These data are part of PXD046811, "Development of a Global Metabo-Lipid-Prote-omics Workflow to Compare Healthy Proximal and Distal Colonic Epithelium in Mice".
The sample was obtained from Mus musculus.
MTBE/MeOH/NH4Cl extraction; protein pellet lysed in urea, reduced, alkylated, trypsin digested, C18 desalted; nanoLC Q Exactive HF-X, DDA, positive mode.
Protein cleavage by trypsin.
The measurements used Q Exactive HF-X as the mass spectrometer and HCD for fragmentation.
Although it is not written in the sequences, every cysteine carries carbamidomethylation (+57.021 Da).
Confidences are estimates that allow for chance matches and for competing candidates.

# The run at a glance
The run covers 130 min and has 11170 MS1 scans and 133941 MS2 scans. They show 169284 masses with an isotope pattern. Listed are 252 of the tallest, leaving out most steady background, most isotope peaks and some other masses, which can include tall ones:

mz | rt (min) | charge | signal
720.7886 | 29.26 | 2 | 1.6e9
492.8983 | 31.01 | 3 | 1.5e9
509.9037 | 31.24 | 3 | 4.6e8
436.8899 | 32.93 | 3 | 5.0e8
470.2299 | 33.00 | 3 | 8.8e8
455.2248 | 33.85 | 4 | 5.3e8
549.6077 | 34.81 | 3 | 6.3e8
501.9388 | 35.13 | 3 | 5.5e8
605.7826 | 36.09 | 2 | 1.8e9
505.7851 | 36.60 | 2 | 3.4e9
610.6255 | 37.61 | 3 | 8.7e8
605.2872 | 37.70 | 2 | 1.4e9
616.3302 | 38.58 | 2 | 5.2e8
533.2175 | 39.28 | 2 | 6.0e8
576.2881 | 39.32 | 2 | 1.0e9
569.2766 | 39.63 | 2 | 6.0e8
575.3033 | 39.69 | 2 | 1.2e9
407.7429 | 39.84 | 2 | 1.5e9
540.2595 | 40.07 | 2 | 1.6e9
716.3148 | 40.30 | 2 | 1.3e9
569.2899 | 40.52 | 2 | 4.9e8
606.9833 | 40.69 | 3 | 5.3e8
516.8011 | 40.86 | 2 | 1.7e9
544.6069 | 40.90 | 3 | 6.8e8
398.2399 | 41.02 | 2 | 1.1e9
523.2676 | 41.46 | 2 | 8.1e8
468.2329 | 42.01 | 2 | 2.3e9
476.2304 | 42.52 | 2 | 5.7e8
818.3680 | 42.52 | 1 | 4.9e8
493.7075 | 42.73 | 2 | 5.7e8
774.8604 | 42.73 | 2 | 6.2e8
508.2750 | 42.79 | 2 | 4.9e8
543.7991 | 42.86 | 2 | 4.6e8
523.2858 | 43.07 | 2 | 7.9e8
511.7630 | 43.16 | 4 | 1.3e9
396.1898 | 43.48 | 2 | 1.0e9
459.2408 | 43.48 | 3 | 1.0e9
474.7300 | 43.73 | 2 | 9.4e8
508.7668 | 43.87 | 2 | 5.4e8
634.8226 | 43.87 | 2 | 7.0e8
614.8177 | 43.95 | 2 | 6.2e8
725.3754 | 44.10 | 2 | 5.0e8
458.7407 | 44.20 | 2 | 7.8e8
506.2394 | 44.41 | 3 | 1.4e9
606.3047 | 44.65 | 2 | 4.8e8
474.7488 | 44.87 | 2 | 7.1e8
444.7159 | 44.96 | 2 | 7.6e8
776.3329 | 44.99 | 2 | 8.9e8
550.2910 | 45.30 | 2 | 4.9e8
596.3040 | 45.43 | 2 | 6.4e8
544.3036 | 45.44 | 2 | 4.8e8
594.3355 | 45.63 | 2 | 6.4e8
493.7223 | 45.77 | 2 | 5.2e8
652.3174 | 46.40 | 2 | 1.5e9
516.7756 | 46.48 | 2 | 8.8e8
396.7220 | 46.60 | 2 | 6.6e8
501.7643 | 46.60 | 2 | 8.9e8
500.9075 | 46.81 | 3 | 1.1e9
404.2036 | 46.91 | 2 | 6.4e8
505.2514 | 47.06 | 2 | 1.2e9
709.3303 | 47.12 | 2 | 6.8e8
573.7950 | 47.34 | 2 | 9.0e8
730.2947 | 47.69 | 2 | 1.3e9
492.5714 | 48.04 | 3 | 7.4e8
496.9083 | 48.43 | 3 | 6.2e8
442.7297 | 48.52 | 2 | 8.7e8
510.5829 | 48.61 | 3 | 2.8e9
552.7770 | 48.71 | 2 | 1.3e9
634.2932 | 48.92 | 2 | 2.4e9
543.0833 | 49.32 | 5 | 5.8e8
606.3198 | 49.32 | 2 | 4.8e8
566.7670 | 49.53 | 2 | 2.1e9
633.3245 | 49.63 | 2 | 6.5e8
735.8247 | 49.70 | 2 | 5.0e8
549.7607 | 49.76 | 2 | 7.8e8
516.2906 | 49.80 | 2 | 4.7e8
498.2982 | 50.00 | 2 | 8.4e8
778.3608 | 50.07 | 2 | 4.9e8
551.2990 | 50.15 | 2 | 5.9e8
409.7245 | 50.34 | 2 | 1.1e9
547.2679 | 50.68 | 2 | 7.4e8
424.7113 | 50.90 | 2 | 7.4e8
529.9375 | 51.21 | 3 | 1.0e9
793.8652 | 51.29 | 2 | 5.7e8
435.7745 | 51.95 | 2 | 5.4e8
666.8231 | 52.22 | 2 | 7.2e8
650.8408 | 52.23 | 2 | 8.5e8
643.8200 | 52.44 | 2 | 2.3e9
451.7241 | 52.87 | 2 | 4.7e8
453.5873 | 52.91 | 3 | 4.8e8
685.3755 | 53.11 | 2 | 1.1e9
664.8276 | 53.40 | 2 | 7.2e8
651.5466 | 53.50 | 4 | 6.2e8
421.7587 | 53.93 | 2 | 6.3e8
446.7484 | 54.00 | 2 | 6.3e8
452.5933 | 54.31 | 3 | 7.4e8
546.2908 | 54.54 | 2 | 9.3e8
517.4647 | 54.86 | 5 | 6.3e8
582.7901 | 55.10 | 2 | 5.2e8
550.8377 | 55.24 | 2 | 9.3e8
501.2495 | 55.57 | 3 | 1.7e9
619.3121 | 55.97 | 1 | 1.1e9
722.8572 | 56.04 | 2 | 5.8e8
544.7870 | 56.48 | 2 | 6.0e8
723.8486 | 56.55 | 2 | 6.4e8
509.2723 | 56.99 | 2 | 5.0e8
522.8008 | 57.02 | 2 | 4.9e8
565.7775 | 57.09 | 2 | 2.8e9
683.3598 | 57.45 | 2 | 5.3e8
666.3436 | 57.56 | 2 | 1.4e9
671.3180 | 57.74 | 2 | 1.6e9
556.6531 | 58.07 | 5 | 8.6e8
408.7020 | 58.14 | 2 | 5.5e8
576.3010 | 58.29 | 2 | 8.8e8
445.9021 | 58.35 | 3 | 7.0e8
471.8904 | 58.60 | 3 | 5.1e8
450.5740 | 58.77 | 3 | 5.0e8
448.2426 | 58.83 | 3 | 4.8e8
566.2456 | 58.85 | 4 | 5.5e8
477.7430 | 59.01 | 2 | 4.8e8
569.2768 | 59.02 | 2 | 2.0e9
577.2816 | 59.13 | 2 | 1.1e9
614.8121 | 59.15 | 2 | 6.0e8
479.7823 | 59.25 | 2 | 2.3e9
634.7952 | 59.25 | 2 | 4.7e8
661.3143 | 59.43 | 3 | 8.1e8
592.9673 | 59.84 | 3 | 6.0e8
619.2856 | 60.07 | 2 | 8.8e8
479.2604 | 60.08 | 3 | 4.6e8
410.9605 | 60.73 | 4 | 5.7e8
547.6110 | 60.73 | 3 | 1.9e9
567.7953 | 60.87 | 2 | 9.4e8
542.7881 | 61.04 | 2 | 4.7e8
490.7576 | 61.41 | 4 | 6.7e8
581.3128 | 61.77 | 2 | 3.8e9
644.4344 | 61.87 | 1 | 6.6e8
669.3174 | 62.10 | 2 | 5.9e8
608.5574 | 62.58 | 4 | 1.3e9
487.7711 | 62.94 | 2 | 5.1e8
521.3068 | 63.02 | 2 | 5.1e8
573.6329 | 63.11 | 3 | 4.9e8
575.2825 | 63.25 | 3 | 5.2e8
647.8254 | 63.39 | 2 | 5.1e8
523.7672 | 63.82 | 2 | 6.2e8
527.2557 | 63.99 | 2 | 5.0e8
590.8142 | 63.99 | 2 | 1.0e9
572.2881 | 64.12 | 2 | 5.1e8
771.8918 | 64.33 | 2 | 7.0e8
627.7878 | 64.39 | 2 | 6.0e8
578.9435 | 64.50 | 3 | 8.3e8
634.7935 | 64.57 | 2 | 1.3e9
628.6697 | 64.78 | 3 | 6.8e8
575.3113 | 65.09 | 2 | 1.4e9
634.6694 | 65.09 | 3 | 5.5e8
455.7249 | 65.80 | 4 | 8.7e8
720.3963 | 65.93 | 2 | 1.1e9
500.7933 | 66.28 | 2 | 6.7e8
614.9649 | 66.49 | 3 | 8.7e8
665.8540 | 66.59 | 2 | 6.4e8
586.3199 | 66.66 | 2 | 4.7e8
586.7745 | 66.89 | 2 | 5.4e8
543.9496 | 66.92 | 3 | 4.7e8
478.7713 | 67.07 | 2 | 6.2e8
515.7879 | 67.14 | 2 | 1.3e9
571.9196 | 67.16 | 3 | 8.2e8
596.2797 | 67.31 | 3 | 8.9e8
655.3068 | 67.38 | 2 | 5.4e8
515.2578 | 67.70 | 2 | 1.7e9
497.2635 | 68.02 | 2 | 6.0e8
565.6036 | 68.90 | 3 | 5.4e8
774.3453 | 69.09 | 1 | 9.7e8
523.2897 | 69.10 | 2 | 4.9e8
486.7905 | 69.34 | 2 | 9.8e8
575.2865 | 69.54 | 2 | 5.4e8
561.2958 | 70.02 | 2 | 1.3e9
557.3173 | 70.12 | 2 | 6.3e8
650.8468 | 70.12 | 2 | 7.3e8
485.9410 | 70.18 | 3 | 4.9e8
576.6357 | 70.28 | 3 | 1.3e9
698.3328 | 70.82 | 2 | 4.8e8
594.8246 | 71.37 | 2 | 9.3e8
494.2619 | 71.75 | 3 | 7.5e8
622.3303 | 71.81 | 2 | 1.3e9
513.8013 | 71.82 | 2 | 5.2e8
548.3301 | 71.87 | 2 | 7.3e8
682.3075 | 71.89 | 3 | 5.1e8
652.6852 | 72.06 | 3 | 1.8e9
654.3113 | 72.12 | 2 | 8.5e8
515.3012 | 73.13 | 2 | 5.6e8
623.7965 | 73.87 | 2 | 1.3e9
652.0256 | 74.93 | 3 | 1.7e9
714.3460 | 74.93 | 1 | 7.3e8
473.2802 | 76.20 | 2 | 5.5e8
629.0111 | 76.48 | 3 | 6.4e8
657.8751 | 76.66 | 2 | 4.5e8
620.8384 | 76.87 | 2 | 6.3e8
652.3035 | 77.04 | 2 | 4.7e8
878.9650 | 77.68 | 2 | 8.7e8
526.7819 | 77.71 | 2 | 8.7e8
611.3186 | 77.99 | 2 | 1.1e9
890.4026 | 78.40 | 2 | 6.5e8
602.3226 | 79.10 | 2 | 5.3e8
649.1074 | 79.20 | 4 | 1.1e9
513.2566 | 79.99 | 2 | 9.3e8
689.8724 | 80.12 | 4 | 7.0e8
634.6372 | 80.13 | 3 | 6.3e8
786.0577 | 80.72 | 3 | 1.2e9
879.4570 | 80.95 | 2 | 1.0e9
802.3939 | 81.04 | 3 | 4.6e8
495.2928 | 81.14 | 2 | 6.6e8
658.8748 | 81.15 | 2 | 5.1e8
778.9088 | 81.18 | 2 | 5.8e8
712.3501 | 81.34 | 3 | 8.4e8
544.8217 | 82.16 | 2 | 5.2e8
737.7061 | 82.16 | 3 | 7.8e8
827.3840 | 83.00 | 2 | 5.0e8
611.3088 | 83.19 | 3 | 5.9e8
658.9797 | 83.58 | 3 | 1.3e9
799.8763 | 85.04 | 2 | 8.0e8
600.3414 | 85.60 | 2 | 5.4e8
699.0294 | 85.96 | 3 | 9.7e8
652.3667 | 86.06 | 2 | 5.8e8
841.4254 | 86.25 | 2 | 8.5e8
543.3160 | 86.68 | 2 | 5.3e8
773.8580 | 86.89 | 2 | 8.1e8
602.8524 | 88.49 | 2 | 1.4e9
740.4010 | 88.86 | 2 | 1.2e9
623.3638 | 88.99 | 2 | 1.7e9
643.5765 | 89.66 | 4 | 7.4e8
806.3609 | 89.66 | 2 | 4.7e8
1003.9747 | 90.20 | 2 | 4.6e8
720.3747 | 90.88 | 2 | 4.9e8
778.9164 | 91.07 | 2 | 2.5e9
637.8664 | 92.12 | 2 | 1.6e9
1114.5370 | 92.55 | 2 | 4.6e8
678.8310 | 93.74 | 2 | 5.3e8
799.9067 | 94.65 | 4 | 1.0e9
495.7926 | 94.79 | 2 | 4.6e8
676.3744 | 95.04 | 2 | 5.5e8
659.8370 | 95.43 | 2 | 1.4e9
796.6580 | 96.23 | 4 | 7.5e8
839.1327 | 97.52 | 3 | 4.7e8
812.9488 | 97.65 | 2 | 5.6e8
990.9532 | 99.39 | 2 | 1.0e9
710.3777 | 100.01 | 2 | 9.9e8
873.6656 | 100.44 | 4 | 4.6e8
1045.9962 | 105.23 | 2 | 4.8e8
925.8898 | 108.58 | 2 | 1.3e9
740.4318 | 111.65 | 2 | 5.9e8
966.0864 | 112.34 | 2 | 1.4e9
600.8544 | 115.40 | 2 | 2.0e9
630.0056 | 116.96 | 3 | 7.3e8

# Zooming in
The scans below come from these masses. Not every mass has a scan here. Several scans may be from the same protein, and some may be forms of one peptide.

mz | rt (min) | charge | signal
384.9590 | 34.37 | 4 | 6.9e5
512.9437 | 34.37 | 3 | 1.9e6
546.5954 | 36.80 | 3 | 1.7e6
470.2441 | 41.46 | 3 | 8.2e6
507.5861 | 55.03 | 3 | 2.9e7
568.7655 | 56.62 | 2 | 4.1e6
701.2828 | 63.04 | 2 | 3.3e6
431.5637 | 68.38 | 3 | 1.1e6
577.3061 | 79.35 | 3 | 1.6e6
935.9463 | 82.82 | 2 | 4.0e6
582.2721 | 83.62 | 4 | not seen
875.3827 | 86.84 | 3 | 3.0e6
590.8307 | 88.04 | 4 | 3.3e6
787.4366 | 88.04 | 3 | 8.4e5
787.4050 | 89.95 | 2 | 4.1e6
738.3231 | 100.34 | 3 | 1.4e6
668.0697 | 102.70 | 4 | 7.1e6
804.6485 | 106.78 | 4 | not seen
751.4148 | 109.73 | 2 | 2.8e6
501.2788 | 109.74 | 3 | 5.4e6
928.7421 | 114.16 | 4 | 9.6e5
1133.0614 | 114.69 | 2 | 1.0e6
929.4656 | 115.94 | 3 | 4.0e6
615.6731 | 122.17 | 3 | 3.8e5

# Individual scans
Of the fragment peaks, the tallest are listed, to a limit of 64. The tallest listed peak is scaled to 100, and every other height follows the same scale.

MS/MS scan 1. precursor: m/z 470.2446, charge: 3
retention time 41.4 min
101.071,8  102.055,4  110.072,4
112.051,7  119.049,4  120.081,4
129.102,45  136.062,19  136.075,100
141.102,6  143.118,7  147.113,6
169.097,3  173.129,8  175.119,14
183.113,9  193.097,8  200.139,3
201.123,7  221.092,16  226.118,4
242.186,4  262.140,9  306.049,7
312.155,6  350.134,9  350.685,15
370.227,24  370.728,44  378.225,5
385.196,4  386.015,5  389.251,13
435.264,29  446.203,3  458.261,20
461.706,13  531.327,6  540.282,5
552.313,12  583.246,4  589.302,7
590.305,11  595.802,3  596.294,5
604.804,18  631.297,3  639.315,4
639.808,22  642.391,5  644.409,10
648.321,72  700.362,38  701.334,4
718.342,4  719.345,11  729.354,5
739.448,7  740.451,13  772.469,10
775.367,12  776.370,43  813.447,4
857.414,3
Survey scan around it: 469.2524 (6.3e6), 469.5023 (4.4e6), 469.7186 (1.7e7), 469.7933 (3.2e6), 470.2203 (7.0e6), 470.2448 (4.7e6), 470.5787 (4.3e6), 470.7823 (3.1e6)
Best match: LSERENQYTLR
Certainty: 0.99
Protein: Laminin subunit alpha-4 (Lama4, P97927)
Fragment annotation: y1+ (175.119); y3+ (389.251); y4+ (552.313); y8++ (540.282); y9++ (604.804); y10++ (648.321); b2+ (201.123); b6+ (729.354); b7+ (857.414); y9-H2O++ (595.802); y9-NH3++ (596.294); y10-H2O++ (639.315); y10-NH3++ (639.808); b2-H2O+ (183.113); b3-H2O+ (312.155); a2+ (173.129); imm. Q (101.071); imm. E (102.055); imm. Y (136.075)
Apparently also in the isolation window: YGEMPVDK, 2+, precursor 469.72. Ions: y1+ (147.113); b2+ (221.092); y2+ (262.140); b3+ (350.134); y4+ (458.261); y5+ (589.302); y6+ (718.342); y7+ (775.367)

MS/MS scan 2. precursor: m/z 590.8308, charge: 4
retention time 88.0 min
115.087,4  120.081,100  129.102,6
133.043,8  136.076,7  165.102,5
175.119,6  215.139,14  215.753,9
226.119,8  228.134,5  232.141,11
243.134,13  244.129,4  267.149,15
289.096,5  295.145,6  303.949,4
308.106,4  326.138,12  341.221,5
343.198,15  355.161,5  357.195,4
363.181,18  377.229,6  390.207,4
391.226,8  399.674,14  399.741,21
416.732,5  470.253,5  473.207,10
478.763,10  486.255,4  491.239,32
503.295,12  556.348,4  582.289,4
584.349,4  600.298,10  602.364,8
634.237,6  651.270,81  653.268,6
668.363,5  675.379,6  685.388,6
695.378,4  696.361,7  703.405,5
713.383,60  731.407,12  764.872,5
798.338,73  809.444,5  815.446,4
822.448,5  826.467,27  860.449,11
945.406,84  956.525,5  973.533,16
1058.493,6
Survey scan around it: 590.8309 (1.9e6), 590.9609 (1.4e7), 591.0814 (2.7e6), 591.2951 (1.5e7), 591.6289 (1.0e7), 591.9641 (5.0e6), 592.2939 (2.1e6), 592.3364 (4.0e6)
Best match: KKIPFTDIYIGGAPQEVLQSR
Certainty: 0.90
Protein: Laminin subunit alpha-4 (Lama4, P97927)
Fragment annotation: y1+ (175.119); y3+ (390.207); y4+ (503.295); y5+ (602.364); y6+ (731.407); y8+ (956.525); y8++ (478.763); b2++ (129.102); y5-H2O+ (584.349); y8-NH3++ (470.253); int. GAP (226.119); int. IGG (228.134); int. VLQ (341.221); int. PQE (355.161); int. PQEVLQ (695.378); imm. F (120.081); imm. Y (136.076)
Apparently also in the isolation window: LEDKNLIFFCQMGR, 3+, precursor 590.96. Ions: y2+ (232.141); b2+ (243.134); y3+ (363.181); b4+ (486.255); y4+ (491.239); b5+ (600.298); y5+ (651.270); b6+ (713.383); y6+ (798.338); b7+ (826.467); y7+ (945.406); b8+ (973.533); y8+ (1058.493)

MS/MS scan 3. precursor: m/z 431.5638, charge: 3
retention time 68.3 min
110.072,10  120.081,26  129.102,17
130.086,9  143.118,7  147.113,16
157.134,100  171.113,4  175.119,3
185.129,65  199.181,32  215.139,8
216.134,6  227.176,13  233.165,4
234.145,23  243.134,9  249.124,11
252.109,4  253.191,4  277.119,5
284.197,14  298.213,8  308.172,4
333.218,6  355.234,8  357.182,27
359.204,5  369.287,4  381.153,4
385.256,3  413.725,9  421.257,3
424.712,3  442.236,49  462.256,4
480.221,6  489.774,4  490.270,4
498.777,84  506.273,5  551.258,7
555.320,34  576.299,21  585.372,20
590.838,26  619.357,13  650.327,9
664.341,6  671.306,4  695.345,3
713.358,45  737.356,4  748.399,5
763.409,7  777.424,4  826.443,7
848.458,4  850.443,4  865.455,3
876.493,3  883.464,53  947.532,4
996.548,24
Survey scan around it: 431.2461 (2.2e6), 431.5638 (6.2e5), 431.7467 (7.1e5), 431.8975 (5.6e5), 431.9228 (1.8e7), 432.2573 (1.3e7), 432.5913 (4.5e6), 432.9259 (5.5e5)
Best match: unidentified
Seems to contain ions of: LAILGIHNEVSK, 3+, precursor 431.92. Ions: y1+ (147.113); b2+ (185.129); y2+ (234.145); b3+ (298.213); y4+ (462.256); y5+ (576.299); y6+ (713.358); y7+ (826.443); y8+ (883.464); y9+ (996.548)

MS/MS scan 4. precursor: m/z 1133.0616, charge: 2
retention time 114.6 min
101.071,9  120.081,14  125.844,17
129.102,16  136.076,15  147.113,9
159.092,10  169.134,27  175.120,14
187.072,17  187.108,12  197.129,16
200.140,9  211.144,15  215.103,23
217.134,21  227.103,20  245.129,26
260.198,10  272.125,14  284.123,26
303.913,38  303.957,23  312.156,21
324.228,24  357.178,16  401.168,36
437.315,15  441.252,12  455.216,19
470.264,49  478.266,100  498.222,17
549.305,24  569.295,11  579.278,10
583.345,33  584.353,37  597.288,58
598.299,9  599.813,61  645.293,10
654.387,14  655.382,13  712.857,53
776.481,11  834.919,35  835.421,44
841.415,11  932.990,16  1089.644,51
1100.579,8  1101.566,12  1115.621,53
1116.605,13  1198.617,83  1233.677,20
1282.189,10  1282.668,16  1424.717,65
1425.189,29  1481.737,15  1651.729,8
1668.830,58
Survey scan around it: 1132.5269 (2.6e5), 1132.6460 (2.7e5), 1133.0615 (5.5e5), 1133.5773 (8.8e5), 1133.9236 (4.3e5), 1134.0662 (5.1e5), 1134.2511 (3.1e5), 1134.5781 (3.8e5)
Best match: DVGEPVPFPEPPESFAFYIK
Certainty: 0.99
Protein: Leucine-rich PPR motif-containing protein, mitochondrial (Lrpprc, Q6PB66)
Fragment annotation: y1+ (147.113); y2+ (260.198); y9+ (1101.566); y10+ (1198.617); y10++ (599.813); y12+ (1424.717); y12++ (712.857); y14+ (1668.830); y14++ (834.919); y16++ (932.990); b2+ (215.103); b3+ (272.125); b4+ (401.168); b5+ (498.222); b6+ (597.288); b8+ (841.415); y1-H2O+ (129.102); b6-H2O+ (579.278); a2+ (187.108); a6+ (569.295); int. GEP (284.123); int. PVPF (441.252); imm. F (120.081); imm. Y (136.076); y14++ iso1 (835.421)

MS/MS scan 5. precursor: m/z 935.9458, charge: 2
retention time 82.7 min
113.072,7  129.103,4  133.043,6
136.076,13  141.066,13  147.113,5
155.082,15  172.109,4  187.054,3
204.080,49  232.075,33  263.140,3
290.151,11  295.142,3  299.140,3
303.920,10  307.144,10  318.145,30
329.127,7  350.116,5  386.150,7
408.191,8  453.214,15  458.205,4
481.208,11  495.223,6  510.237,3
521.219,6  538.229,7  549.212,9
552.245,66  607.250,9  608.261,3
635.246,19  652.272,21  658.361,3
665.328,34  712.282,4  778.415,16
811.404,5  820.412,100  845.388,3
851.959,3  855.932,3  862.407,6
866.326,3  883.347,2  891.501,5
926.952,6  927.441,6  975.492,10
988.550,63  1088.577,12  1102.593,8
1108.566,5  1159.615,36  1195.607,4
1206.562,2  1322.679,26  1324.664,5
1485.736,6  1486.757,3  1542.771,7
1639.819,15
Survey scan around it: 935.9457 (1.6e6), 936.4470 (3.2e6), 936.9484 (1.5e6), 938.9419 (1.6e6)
Best match: CAPGYYGNPLLIGSTCK
Certainty: 0.99
Protein: Laminin subunit alpha-4 (Lama4, P97927)
Fragment annotation: y1+ (147.113); y2+ (307.144); y3+ (408.191); y4+ (495.223); y5+ (552.245); y6+ (665.328); y7+ (778.415); y8+ (891.501); y9+ (988.550); y10+ (1102.593); y11+ (1159.615); y12+ (1322.679); y13+ (1485.736); y14+ (1542.771); y15+ (1639.819); y15++ (820.412); y16++ (855.932); b2+ (232.075); b3+ (329.127); b4+ (386.150); b5+ (549.212); b6+ (712.282); b8+ (883.347); b11+ (1206.562); y1-H2O+ (129.103); y15-H2O++ (811.404); a1+ (133.043); a2+ (204.080); a5+ (521.219); p-NH3++ (927.441); int. PG (155.082); int. PGY (318.145); int. PGYY (481.208); int. PGYYG (538.229); int. PGYYGN (652.272); imm. Y (136.076)

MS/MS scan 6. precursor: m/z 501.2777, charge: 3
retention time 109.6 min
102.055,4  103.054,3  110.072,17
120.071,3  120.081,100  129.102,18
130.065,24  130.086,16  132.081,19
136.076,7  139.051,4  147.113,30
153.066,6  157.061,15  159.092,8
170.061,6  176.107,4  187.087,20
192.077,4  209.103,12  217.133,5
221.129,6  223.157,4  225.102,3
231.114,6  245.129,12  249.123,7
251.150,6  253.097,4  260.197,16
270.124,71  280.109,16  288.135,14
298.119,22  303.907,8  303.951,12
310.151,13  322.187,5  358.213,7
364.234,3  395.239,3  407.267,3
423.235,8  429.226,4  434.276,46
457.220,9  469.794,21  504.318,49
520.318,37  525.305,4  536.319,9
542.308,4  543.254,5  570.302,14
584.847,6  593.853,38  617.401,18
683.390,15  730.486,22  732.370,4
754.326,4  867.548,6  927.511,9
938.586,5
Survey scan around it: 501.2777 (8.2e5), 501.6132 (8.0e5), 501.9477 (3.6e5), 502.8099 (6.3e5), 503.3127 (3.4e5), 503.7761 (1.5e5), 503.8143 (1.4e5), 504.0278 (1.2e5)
Best match: EWFTAHIIPFLK
Certainty: 0.99
Protein: Palmitoyl-protein thioesterase 1 (Ppt1, O88531)
Fragment annotation: y1+ (147.113); y2+ (260.197); y3+ (407.267); y4+ (504.318); y5+ (617.401); y6+ (730.486); y7+ (867.548); y7++ (434.276); y8+ (938.586); y8++ (469.794); y9++ (520.318); y10++ (593.853); y1-H2O+ (129.102); y1-NH3+ (130.086); y10-H2O++ (584.847); b2-H2O+ (298.119); b6-H2O+ (754.326); a1+ (102.055); a2+ (288.135); int. AH (209.103); int. PF-CO (217.133); int. FT-CO (221.129); int. HI-CO (223.157); int. FT-H2O (231.114); int. PF (245.129); int. FT (249.123); int. HI (251.150); int. TAH (310.151); int. AHI (322.187); int. IPF (358.213); int. HII (364.234); int. TAHI (423.235); int. FTAH (457.220); imm. H (110.072); imm. F (120.081); imm. W (159.092)

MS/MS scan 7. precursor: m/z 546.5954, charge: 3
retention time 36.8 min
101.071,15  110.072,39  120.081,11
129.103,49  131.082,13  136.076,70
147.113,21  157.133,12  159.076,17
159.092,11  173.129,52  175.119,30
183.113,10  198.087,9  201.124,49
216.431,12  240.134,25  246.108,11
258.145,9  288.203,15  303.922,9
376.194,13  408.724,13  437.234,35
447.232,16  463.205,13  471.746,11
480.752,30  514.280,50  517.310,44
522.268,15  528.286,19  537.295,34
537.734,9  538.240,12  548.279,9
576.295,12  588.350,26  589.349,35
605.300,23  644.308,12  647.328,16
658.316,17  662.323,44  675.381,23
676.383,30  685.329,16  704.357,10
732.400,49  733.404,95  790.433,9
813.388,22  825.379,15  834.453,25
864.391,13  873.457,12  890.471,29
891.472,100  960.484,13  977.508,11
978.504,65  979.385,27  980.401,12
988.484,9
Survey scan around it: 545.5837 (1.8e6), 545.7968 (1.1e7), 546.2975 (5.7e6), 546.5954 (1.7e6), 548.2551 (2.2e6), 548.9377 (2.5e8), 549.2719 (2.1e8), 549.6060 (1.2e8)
Best match: AIEHAYQYGGTANSR
Certainty: 0.99
Protein: Laminin subunit alpha-4 (Lama4, P97927)
Fragment annotation: y1+ (175.119); y3+ (376.194); y4+ (447.232); y5+ (548.279); y6+ (605.300); y7+ (662.323); y8+ (825.379); b5+ (522.268); b6+ (685.329); b7+ (813.388); y7-H2O+ (644.308); a2+ (157.133); imm. Q (101.071); imm. H (110.072); imm. Y (136.076)
Apparently also in the isolation window: LSGTGSAGATIR, 2+, precursor 545.80. Ions: b2+ (201.124); b3+ (258.145); y2+ (288.203); y5+ (517.310); y6+ (588.350); y7+ (675.381); y8+ (732.400); y10+ (890.471); y11+ (977.508)

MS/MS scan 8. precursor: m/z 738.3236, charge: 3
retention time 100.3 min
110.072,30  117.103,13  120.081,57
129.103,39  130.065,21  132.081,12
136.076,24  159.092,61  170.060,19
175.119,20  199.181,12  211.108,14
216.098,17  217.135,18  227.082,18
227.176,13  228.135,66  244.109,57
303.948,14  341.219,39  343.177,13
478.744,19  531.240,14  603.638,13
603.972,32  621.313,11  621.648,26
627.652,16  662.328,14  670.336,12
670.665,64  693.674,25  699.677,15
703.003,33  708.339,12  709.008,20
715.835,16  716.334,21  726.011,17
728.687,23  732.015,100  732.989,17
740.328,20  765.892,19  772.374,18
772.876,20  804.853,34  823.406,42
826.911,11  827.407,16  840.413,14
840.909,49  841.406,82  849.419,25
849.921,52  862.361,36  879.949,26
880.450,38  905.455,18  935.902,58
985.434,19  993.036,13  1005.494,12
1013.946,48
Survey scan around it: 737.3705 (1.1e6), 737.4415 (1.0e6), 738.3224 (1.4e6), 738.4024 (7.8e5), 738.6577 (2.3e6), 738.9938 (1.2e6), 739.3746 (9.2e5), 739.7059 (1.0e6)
Best match: WGVFDEYNMDRPFYMSR
Certainty: 0.99
Protein: Chloride channel accessory 3B (Clca3b, E9PUL3)
Fragment annotation: y1+ (175.119); y7++ (478.744); y11++ (740.328); y12++ (804.853); y13++ (862.361); y14++ (935.902); y15++ (985.434); y16++ (1013.946); b2+ (244.109); b3+ (343.177); imm. F (120.081); imm. Y (136.076); imm. W (159.092)

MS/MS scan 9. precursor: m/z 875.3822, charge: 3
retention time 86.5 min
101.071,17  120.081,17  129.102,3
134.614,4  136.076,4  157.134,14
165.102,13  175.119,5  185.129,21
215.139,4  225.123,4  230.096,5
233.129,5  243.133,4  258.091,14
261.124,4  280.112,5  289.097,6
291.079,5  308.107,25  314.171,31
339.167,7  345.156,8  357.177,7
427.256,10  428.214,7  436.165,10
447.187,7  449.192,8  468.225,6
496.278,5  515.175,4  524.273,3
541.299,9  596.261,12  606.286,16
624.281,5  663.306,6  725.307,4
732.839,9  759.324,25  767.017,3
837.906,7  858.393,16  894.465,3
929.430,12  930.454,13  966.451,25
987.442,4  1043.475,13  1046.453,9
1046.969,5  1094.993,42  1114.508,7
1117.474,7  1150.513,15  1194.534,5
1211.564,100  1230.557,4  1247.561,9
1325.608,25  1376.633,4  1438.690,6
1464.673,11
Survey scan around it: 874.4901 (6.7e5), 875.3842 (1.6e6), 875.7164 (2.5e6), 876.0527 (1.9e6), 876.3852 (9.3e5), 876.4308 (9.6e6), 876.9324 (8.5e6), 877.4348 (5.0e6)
Best match: FCQPCPCPLPHLANFAESCYR
Certainty: 0.90
Protein: Laminin subunit alpha-4 (Lama4, P97927)
Fragment annotation: y1+ (175.119); y9+ (1117.474); y10+ (1230.557); y12+ (1464.673); y12++ (732.839); y14++ (837.906); y16++ (966.451); y18++ (1094.993); b2+ (308.107); b3+ (436.165); y19-NH3++ (1150.513); a2+ (280.112); int. PCPL (468.225); int. PCPC (515.175); int. PCPCPL (725.307); imm. Q (101.071); imm. F (120.081); imm. Y (136.076)

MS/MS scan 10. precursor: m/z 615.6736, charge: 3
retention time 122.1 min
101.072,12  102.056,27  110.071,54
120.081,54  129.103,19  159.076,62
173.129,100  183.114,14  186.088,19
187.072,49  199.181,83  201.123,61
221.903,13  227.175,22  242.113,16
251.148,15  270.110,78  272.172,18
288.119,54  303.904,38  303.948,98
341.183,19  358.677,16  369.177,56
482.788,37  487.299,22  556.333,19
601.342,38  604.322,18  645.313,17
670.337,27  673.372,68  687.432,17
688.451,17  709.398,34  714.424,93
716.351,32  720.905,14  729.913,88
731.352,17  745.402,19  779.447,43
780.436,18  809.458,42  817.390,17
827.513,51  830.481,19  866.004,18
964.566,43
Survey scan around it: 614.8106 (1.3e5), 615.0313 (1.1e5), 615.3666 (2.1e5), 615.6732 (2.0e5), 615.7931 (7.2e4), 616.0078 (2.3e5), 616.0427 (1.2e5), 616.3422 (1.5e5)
Best match: DATVLSFFHILNGAALR
Certainty: 0.99
Protein: Leucine-rich PPR motif-containing protein, mitochondrial (Lrpprc, Q6PB66)
Fragment annotation: y5+ (487.299); y6+ (601.342); y7+ (714.424); y8+ (827.513); y9+ (964.566); y9++ (482.788); y12++ (673.372); y13++ (729.913); y14++ (779.447); b2+ (187.072); b3+ (288.119); y13-H2O++ (720.905); b3-H2O+ (270.110); b4-H2O+ (369.177); a2+ (159.076); int. TV-CO (173.129); int. TV-H2O (183.114); int. IL-CO (199.181); int. TV (201.123); int. IL (227.175); int. HI (251.148); imm. H (110.071); imm. F (120.081)

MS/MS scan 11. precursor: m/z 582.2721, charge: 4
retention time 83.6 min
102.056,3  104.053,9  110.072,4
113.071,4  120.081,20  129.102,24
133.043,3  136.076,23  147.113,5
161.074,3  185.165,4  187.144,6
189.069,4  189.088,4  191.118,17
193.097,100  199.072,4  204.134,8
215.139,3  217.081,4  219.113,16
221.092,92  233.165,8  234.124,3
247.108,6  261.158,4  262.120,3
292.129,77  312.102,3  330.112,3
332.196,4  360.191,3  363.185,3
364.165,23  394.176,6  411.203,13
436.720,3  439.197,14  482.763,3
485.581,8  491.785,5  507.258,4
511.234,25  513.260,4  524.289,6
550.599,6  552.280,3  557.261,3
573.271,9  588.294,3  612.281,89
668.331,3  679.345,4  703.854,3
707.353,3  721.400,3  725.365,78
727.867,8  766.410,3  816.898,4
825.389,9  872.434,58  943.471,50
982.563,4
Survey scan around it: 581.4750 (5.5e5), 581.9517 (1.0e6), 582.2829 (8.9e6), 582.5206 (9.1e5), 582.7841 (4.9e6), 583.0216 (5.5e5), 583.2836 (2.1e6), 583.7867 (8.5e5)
Best match: ESMDTIDQATHLVEQAHNMR
Certainty: 0.90
Protein: Laminin subunit alpha-4 (Lama4, P97927)
Fragment annotation: y4+ (557.261); y11++ (668.331); y12++ (703.854); y14++ (825.389); y14+++ (550.599); y15+++ (588.294); b2+ (217.081); b2-H2O+ (199.072); b3-H2O+ (330.112); a1+ (102.056); a2+ (189.088); imm. M (104.053); imm. H (110.072)

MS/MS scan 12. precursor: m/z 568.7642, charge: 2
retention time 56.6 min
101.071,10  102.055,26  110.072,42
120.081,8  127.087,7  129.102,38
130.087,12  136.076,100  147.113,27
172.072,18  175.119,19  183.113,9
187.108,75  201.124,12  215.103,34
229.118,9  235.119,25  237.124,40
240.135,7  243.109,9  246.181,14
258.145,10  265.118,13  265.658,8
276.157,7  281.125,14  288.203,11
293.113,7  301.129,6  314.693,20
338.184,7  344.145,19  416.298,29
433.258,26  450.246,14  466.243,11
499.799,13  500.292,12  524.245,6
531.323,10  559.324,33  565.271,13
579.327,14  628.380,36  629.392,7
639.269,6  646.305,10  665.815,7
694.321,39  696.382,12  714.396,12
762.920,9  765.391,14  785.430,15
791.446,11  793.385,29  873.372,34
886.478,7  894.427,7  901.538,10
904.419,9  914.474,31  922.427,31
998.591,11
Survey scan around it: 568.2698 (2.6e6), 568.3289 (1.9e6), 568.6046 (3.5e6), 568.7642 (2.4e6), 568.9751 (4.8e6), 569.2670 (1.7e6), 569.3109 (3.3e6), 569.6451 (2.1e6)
Best match: DVEVEDFQR
Certainty: 0.99
Protein: Laminin subunit alpha-4 (Lama4, P97927)
Fragment annotation: y1+ (175.119); y3+ (450.246); y4+ (565.271); y5+ (694.321); y6+ (793.385); y7+ (922.427); b2+ (215.103); b3+ (344.145); y7-H2O+ (904.419); a2+ (187.108); imm. Q (101.071); imm. E (102.055); imm. F (120.081)
Apparently also in the isolation window: RLYPPSAEYPDLRK, 3+, precursor 568.97. Ions: y1+ (147.113); y3+ (416.298); b3+ (433.258); y4+ (531.323); y5+ (628.380); b6+ (714.396); b7+ (785.430); y6+ (791.446); b8+ (914.474)

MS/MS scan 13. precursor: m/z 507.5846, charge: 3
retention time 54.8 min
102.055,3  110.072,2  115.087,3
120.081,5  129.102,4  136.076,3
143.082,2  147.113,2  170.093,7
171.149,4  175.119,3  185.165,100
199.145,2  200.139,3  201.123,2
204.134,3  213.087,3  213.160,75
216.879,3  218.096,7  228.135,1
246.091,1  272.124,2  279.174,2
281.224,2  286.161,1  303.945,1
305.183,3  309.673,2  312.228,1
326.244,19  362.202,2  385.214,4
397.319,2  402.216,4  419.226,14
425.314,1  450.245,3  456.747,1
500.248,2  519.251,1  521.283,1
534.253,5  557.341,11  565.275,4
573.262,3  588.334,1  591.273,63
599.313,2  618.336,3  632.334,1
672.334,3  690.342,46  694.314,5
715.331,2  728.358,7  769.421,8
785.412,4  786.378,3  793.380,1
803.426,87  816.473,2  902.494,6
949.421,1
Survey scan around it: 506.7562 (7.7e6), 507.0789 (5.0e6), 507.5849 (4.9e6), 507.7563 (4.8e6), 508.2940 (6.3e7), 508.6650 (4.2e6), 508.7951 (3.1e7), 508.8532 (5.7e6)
Relative to scan 12, the neutral mass is about 384.22 Da heavier. Recurring here: scan 12's y1+, y3+, y4+, y5+ and y6+. Shifted by that mass: that scan's b2+ to 599.313 (b5+ here), b3+ to 728.358 (b6+ here).
Best match: LDRDVEVEDFQR
Certainty: 0.90
Protein: Laminin subunit alpha-4 (Lama4, P97927)
Fragment annotation: y1+ (175.119); y3+ (450.245); y4+ (565.275); y5+ (694.314); y6+ (793.380); b3+ (385.214); b4+ (500.248); b5+ (599.313); b6+ (728.358); a2+ (201.123); imm. E (102.055); imm. F (120.081)

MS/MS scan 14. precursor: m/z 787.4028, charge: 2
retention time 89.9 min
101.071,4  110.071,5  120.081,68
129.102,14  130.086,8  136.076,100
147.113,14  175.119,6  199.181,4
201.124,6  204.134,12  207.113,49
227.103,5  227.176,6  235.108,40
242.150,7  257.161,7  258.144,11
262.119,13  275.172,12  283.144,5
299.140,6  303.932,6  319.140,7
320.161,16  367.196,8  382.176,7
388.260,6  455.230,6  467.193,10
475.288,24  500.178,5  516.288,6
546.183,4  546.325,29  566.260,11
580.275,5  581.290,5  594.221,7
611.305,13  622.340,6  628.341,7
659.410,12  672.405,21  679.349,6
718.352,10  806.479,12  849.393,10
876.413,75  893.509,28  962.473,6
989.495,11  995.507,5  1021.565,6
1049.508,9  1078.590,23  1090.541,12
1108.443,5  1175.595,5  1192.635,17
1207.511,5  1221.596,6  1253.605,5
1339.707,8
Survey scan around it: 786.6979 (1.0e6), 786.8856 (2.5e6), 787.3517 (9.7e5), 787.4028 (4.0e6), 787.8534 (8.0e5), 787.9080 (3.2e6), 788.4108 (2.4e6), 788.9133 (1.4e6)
Best match: AYFNGQSFIASIQK
Certainty: 0.99
Protein: Laminin subunit alpha-4 (Lama4, P97927)
Fragment annotation: y1+ (147.113); y2+ (275.172); y3+ (388.260); y4+ (475.288); y5+ (546.325); y6+ (659.410); y7+ (806.479); y8+ (893.509); y9+ (1021.565); y10+ (1078.590); y11+ (1192.635); y12+ (1339.707); b2+ (235.108); b3+ (382.176); y1-H2O+ (129.102); y1-NH3+ (130.086); y2-H2O+ (257.161); y2-NH3+ (258.144); a2+ (207.113); int. SI (201.124); int. IQ (242.150); int. FN (262.119); int. FNG (319.140); imm. Q (101.071); imm. F (120.081); imm. Y (136.076)

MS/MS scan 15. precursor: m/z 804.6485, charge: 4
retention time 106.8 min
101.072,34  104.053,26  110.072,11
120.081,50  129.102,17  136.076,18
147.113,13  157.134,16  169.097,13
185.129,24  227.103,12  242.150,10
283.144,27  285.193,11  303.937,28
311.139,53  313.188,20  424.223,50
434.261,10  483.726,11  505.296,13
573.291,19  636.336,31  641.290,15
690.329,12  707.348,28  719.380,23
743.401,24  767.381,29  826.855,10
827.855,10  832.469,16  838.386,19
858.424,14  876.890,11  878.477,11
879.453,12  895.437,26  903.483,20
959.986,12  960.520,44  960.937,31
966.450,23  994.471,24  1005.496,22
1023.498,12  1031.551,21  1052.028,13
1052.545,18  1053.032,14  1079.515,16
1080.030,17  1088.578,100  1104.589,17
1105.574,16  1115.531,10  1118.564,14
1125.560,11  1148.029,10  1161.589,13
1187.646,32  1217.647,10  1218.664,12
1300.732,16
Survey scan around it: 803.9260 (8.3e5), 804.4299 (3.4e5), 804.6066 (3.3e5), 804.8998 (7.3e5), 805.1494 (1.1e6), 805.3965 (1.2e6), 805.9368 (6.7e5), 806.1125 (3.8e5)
Best match: QLHEQAMQFGQLLTHLDTTQQMMASSLK
Certainty: 0.90
Protein: Dynactin subunit 2 (Dctn2, Q99KJ8)
Fragment annotation: y1+ (147.113); y4+ (434.261); y5+ (505.296); y6+ (636.336); y7+ (767.381); y8+ (895.437); y9+ (1023.498); y19++ (1052.028); y20++ (1125.560); b2+ (242.150); b6+ (707.348); b7+ (838.386); b8+ (966.450); b8++ (483.726); y1-H2O+ (129.102); y9-H2O+ (1005.496); b6-NH3+ (690.329); b11-NH3++ (641.290); a1+ (101.072); imm. M (104.053); imm. H (110.072); imm. F (120.081)

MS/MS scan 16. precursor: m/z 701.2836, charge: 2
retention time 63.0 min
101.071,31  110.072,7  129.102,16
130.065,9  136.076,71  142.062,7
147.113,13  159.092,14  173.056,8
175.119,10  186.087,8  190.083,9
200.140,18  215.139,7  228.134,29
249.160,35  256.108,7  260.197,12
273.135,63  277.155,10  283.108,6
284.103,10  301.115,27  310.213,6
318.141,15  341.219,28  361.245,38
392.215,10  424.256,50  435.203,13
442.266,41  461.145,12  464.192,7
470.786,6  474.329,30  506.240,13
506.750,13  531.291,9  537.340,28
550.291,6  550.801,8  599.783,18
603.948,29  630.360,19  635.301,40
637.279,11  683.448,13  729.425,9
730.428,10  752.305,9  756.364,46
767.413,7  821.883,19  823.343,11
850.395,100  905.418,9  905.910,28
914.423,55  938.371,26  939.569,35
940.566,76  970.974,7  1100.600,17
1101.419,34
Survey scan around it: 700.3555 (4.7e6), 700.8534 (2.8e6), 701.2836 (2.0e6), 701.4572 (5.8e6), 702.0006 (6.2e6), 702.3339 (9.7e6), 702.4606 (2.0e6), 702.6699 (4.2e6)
Best match: NWYDADMACQK
Certainty: 0.99
Protein: Regenerating islet-derived protein 3-gamma (Reg3g, O09049)
Fragment annotation: y1+ (147.113); y3+ (435.203); y4+ (506.240); y5+ (637.279); y6+ (752.305); y7+ (823.343); y8+ (938.371); b3+ (464.192); y1-H2O+ (129.102); b2-NH3+ (284.103); a2+ (273.135); imm. Q (101.071); imm. Y (136.076); imm. W (159.092)

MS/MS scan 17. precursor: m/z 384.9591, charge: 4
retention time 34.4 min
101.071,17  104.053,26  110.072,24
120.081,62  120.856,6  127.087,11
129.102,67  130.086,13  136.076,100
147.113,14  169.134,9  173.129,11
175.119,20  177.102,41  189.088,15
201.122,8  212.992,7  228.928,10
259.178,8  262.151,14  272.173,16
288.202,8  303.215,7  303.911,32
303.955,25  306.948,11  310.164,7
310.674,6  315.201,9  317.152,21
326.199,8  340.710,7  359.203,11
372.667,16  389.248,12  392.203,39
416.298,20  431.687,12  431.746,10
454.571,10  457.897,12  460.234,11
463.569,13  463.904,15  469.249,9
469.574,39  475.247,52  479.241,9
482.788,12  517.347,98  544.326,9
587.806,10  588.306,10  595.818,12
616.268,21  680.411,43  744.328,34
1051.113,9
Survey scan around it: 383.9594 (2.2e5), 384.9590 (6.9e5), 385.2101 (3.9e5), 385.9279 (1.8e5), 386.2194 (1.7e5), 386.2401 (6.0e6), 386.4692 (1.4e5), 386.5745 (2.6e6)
Against scan 1, the neutral mass is about 128.10 Da heavier. Shared peaks include that scan's b2+. Shifted by that mass: scan 1's y1+ to 303.215 (y2+ here), y3+ to 517.347 (y4+ here), y4+ to 680.411 (y5+ here).
Best match: LSERENQYTLRK
Certainty: 0.99
Protein: Laminin subunit alpha-4 (Lama4, P97927)
Fragment annotation: y1+ (147.113); y2+ (303.215); y3+ (416.298); y4+ (517.347); y4++ (259.178); y5+ (680.411); y5++ (340.710); y11+++ (475.247); b2+ (201.122); y1-H2O+ (129.102); y1-NH3+ (130.086); y9-NH3++ (595.818); a2+ (173.129); imm. Q (101.071); imm. Y (136.076)

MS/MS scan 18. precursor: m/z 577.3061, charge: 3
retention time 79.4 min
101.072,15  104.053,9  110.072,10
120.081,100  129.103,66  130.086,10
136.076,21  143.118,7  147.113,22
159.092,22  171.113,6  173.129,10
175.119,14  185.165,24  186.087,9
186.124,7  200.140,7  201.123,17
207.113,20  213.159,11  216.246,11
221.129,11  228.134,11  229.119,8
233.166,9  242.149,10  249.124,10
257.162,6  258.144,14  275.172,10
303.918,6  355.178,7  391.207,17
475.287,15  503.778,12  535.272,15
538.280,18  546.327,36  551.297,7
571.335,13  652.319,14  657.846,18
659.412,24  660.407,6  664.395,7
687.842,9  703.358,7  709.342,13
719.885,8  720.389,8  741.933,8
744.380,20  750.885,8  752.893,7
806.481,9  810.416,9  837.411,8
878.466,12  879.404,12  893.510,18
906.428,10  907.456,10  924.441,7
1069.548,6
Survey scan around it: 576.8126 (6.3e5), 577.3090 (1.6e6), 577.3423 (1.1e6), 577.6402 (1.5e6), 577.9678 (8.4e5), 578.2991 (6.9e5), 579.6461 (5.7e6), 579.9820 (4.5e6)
Compared with scan 14, this peptide measures about 156.11 Da heavier. Shared peaks include that scan's y1+, y2+, y4+, y5+, y6+, y7+ and y8+. Shifted by that mass: scan 14's b2+ to 391.207 (b3+ here), b3+ to 538.280 (b4+ here).
Best match: RAYFNGQSFIASIQK
Certainty: 0.99
Protein: Laminin subunit alpha-4 (Lama4, P97927)
Fragment annotation: y1+ (147.113); y2+ (275.172); y4+ (475.287); y5+ (546.327); y6+ (659.412); y7+ (806.481); y8+ (893.510); b3+ (391.207); b4+ (538.280); b5+ (652.319); b6+ (709.342); b6++ (355.178); b7+ (837.411); b8+ (924.441); y1-H2O+ (129.103); y1-NH3+ (130.086); y2-H2O+ (257.162); y2-NH3+ (258.144); b8-H2O+ (906.428); int. SI-CO (173.129); int. GQ (186.087); int. SI (201.123); int. IQ (242.149); imm. Q (101.072); imm. F (120.081); imm. Y (136.076)

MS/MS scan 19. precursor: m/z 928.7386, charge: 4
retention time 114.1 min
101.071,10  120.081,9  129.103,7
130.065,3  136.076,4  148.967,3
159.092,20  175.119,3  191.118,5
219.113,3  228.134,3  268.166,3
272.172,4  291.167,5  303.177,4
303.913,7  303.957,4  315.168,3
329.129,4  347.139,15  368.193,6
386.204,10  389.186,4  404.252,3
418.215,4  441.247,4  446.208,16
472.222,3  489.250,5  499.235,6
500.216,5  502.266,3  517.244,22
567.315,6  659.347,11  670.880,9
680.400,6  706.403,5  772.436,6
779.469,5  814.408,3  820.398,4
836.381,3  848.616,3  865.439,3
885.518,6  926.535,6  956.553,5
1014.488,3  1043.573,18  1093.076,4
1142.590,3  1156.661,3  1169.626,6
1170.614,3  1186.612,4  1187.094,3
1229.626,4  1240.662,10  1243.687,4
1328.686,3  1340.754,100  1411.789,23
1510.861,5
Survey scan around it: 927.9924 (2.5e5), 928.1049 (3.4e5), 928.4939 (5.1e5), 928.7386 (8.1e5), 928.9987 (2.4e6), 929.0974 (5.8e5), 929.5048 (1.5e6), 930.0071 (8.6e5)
Best match: AFTSISLYMKPPPKPAEPTGAWVADQFVLYLGSK selected as M+2
Certainty: 0.90
Protein: Laminin subunit alpha-4 (Lama4, P97927)
Fragment annotation: y3+ (291.167); y4+ (404.252); y5+ (567.315); y6+ (680.400); y7+ (779.469); y8+ (926.535); y10+ (1169.626); y11+ (1240.662); b2+ (219.113); b10+ (1142.590); b21++ (1093.076); b25++ (1328.686); y1-H2O+ (129.103); b4-H2O+ (389.186); b5-H2O+ (502.266); a2+ (191.118); int. WVAD (472.222); imm. Q (101.071); imm. F (120.081); imm. Y (136.076); imm. W (159.092)

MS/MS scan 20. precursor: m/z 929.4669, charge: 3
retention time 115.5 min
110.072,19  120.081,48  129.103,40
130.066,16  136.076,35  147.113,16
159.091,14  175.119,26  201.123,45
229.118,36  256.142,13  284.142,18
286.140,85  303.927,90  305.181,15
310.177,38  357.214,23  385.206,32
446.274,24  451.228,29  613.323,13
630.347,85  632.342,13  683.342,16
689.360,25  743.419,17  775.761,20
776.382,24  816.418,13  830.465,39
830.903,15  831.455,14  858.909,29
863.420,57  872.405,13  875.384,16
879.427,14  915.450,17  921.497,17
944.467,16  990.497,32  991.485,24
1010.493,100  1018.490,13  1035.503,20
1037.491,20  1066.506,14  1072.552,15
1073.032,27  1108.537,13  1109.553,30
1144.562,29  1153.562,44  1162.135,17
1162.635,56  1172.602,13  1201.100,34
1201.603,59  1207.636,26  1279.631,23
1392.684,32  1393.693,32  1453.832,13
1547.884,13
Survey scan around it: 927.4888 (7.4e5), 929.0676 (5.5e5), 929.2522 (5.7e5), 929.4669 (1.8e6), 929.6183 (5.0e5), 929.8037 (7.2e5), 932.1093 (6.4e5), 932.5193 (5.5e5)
Best match: DLGVLDVAFHPTQPWVFSSGADGTIR selected as M+1
Certainty: 0.85
Other possibilities: another sequence or form, 0.15
Protein: Ribosome biogenesis protein BOP1 (Bop1, P97452)
Fragment annotation: y1+ (175.119); y4+ (446.274); y6+ (632.342); y7+ (689.360); y8+ (776.382); y9+ (863.420); y10+ (1010.493); y11+ (1109.553); y13+ (1392.684); y19++ (1037.491); y21++ (1144.562); y22++ (1201.100); b2+ (229.118); b3+ (286.140); b4+ (385.206); b6+ (613.323); b13+ (1393.693); a2+ (201.123); a4+ (357.214); int. PW-CO (256.142); int. PW (284.142); imm. H (110.072); imm. F (120.081); imm. W (159.091); y22++ iso1 (1201.603)

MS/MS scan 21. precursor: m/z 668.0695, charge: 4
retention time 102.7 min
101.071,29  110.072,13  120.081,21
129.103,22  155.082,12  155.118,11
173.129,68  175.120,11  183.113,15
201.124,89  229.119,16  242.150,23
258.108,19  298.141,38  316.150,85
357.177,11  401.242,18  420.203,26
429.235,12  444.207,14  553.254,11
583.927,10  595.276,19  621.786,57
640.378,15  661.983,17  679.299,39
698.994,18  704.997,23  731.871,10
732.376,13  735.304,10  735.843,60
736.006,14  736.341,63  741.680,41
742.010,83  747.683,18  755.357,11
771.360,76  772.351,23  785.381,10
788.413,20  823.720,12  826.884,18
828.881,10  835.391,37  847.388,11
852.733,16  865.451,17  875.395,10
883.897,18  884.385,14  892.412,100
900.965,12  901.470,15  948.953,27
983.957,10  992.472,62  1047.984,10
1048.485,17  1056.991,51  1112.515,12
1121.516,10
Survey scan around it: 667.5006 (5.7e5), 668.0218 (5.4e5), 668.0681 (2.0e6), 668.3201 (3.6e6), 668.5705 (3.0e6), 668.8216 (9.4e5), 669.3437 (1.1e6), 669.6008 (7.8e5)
Best match: LSDLQESINQALDHVRDAEDMNR
Certainty: 0.99
Protein: Laminin subunit alpha-4 (Lama4, P97927)
Fragment annotation: y1+ (175.120); y3+ (420.203); y6+ (735.304); y9++ (553.254); y10++ (621.786); y11++ (679.299); y12++ (735.843); y13++ (771.360); y14++ (835.391); y15++ (892.412); y15+++ (595.276); y16++ (948.953); y17++ (992.472); y17+++ (661.983); y18++ (1056.991); y18+++ (704.997); y19+++ (747.683); y20+++ (785.381); y21+++ (823.720); y22+++ (852.733); b2+ (201.124); b3+ (316.150); b4+ (429.235); y14-NH3++ (826.884); y15-NH3++ (883.897); y17-NH3++ (983.957); y18-H2O++ (1047.984); y18-NH3++ (1048.485); y19-NH3++ (1112.515); b2-H2O+ (183.113); b3-H2O+ (298.141); b7-H2O+ (755.357); b16-H2O++ (901.470); a2+ (173.129); a4+ (401.242); int. DL (229.119); int. LQ (242.150); int. QE (258.108); int. DLQ (357.177); int. SDLQ (444.207); imm. Q (101.071); imm. H (110.072); y12++ iso1 (736.341)

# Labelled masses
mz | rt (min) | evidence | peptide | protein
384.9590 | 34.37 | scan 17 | LSERENQYTLRK | Lama4
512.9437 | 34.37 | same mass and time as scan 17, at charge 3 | LSERENQYTLRK | Lama4
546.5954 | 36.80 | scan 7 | AIEHAYQYGGTANSR | Lama4
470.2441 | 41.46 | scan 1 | LSERENQYTLR | Lama4
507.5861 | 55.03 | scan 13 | LDRDVEVEDFQR | Lama4
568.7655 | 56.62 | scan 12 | DVEVEDFQR | Lama4
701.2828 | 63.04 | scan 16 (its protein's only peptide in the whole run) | NWYDADMACQK | Reg3g (rests on one peptide)
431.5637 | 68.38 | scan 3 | unknown | -
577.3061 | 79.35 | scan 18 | RAYFNGQSFIASIQK | Lama4
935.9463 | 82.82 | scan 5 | CAPGYYGNPLLIGSTCK | Lama4
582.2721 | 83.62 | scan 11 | ESMDTIDQATHLVEQAHNMR | Lama4
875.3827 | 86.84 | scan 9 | FCQPCPCPLPHLANFAESCYR | Lama4
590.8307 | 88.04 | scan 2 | KKIPFTDIYIGGAPQEVLQSR | Lama4
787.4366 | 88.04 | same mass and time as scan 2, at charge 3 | KKIPFTDIYIGGAPQEVLQSR | Lama4
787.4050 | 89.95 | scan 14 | AYFNGQSFIASIQK | Lama4
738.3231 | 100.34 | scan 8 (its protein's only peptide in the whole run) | WGVFDEYNMDRPFYMSR | Clca3b (rests on one peptide)
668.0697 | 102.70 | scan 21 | LSDLQESINQALDHVRDAEDMNR | Lama4
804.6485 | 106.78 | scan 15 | QLHEQAMQFGQLLTHLDTTQQMMASSLK | Dctn2
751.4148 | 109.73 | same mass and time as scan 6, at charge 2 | EWFTAHIIPFLK | Ppt1
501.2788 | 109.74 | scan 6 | EWFTAHIIPFLK | Ppt1
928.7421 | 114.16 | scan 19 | AFTSISLYMKPPPKPAEPTGAWVADQFVLYLGSK selected as M+2 | Lama4
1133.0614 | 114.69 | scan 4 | DVGEPVPFPEPPESFAFYIK | Lrpprc
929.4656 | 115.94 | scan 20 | DLGVLDVAFHPTQPWVFSSGADGTIR selected as M+1 | Bop1
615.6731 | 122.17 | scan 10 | DATVLSFFHILNGAALR | Lrpprc

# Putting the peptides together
- Scans 1, 2, 5, 7, 9, 11, 12, 13, 14, 17, 18, 19 and 21: 13 peptides of Laminin subunit alpha-4 (Lama4, P97927). These scans cover residues 128-148, 169-185, 318-329, 366-385, 478-500, 850-883, 1161-1181, 1231-1245, 1374-1385 and 1458-1472 of its 1816 residues.
- Scans 4 and 10: 2 peptides of Leucine-rich PPR motif-containing protein, mitochondrial (Lrpprc, Q6PB66). These scans cover residues 782-798 and 1363-1382 of its 1392 residues.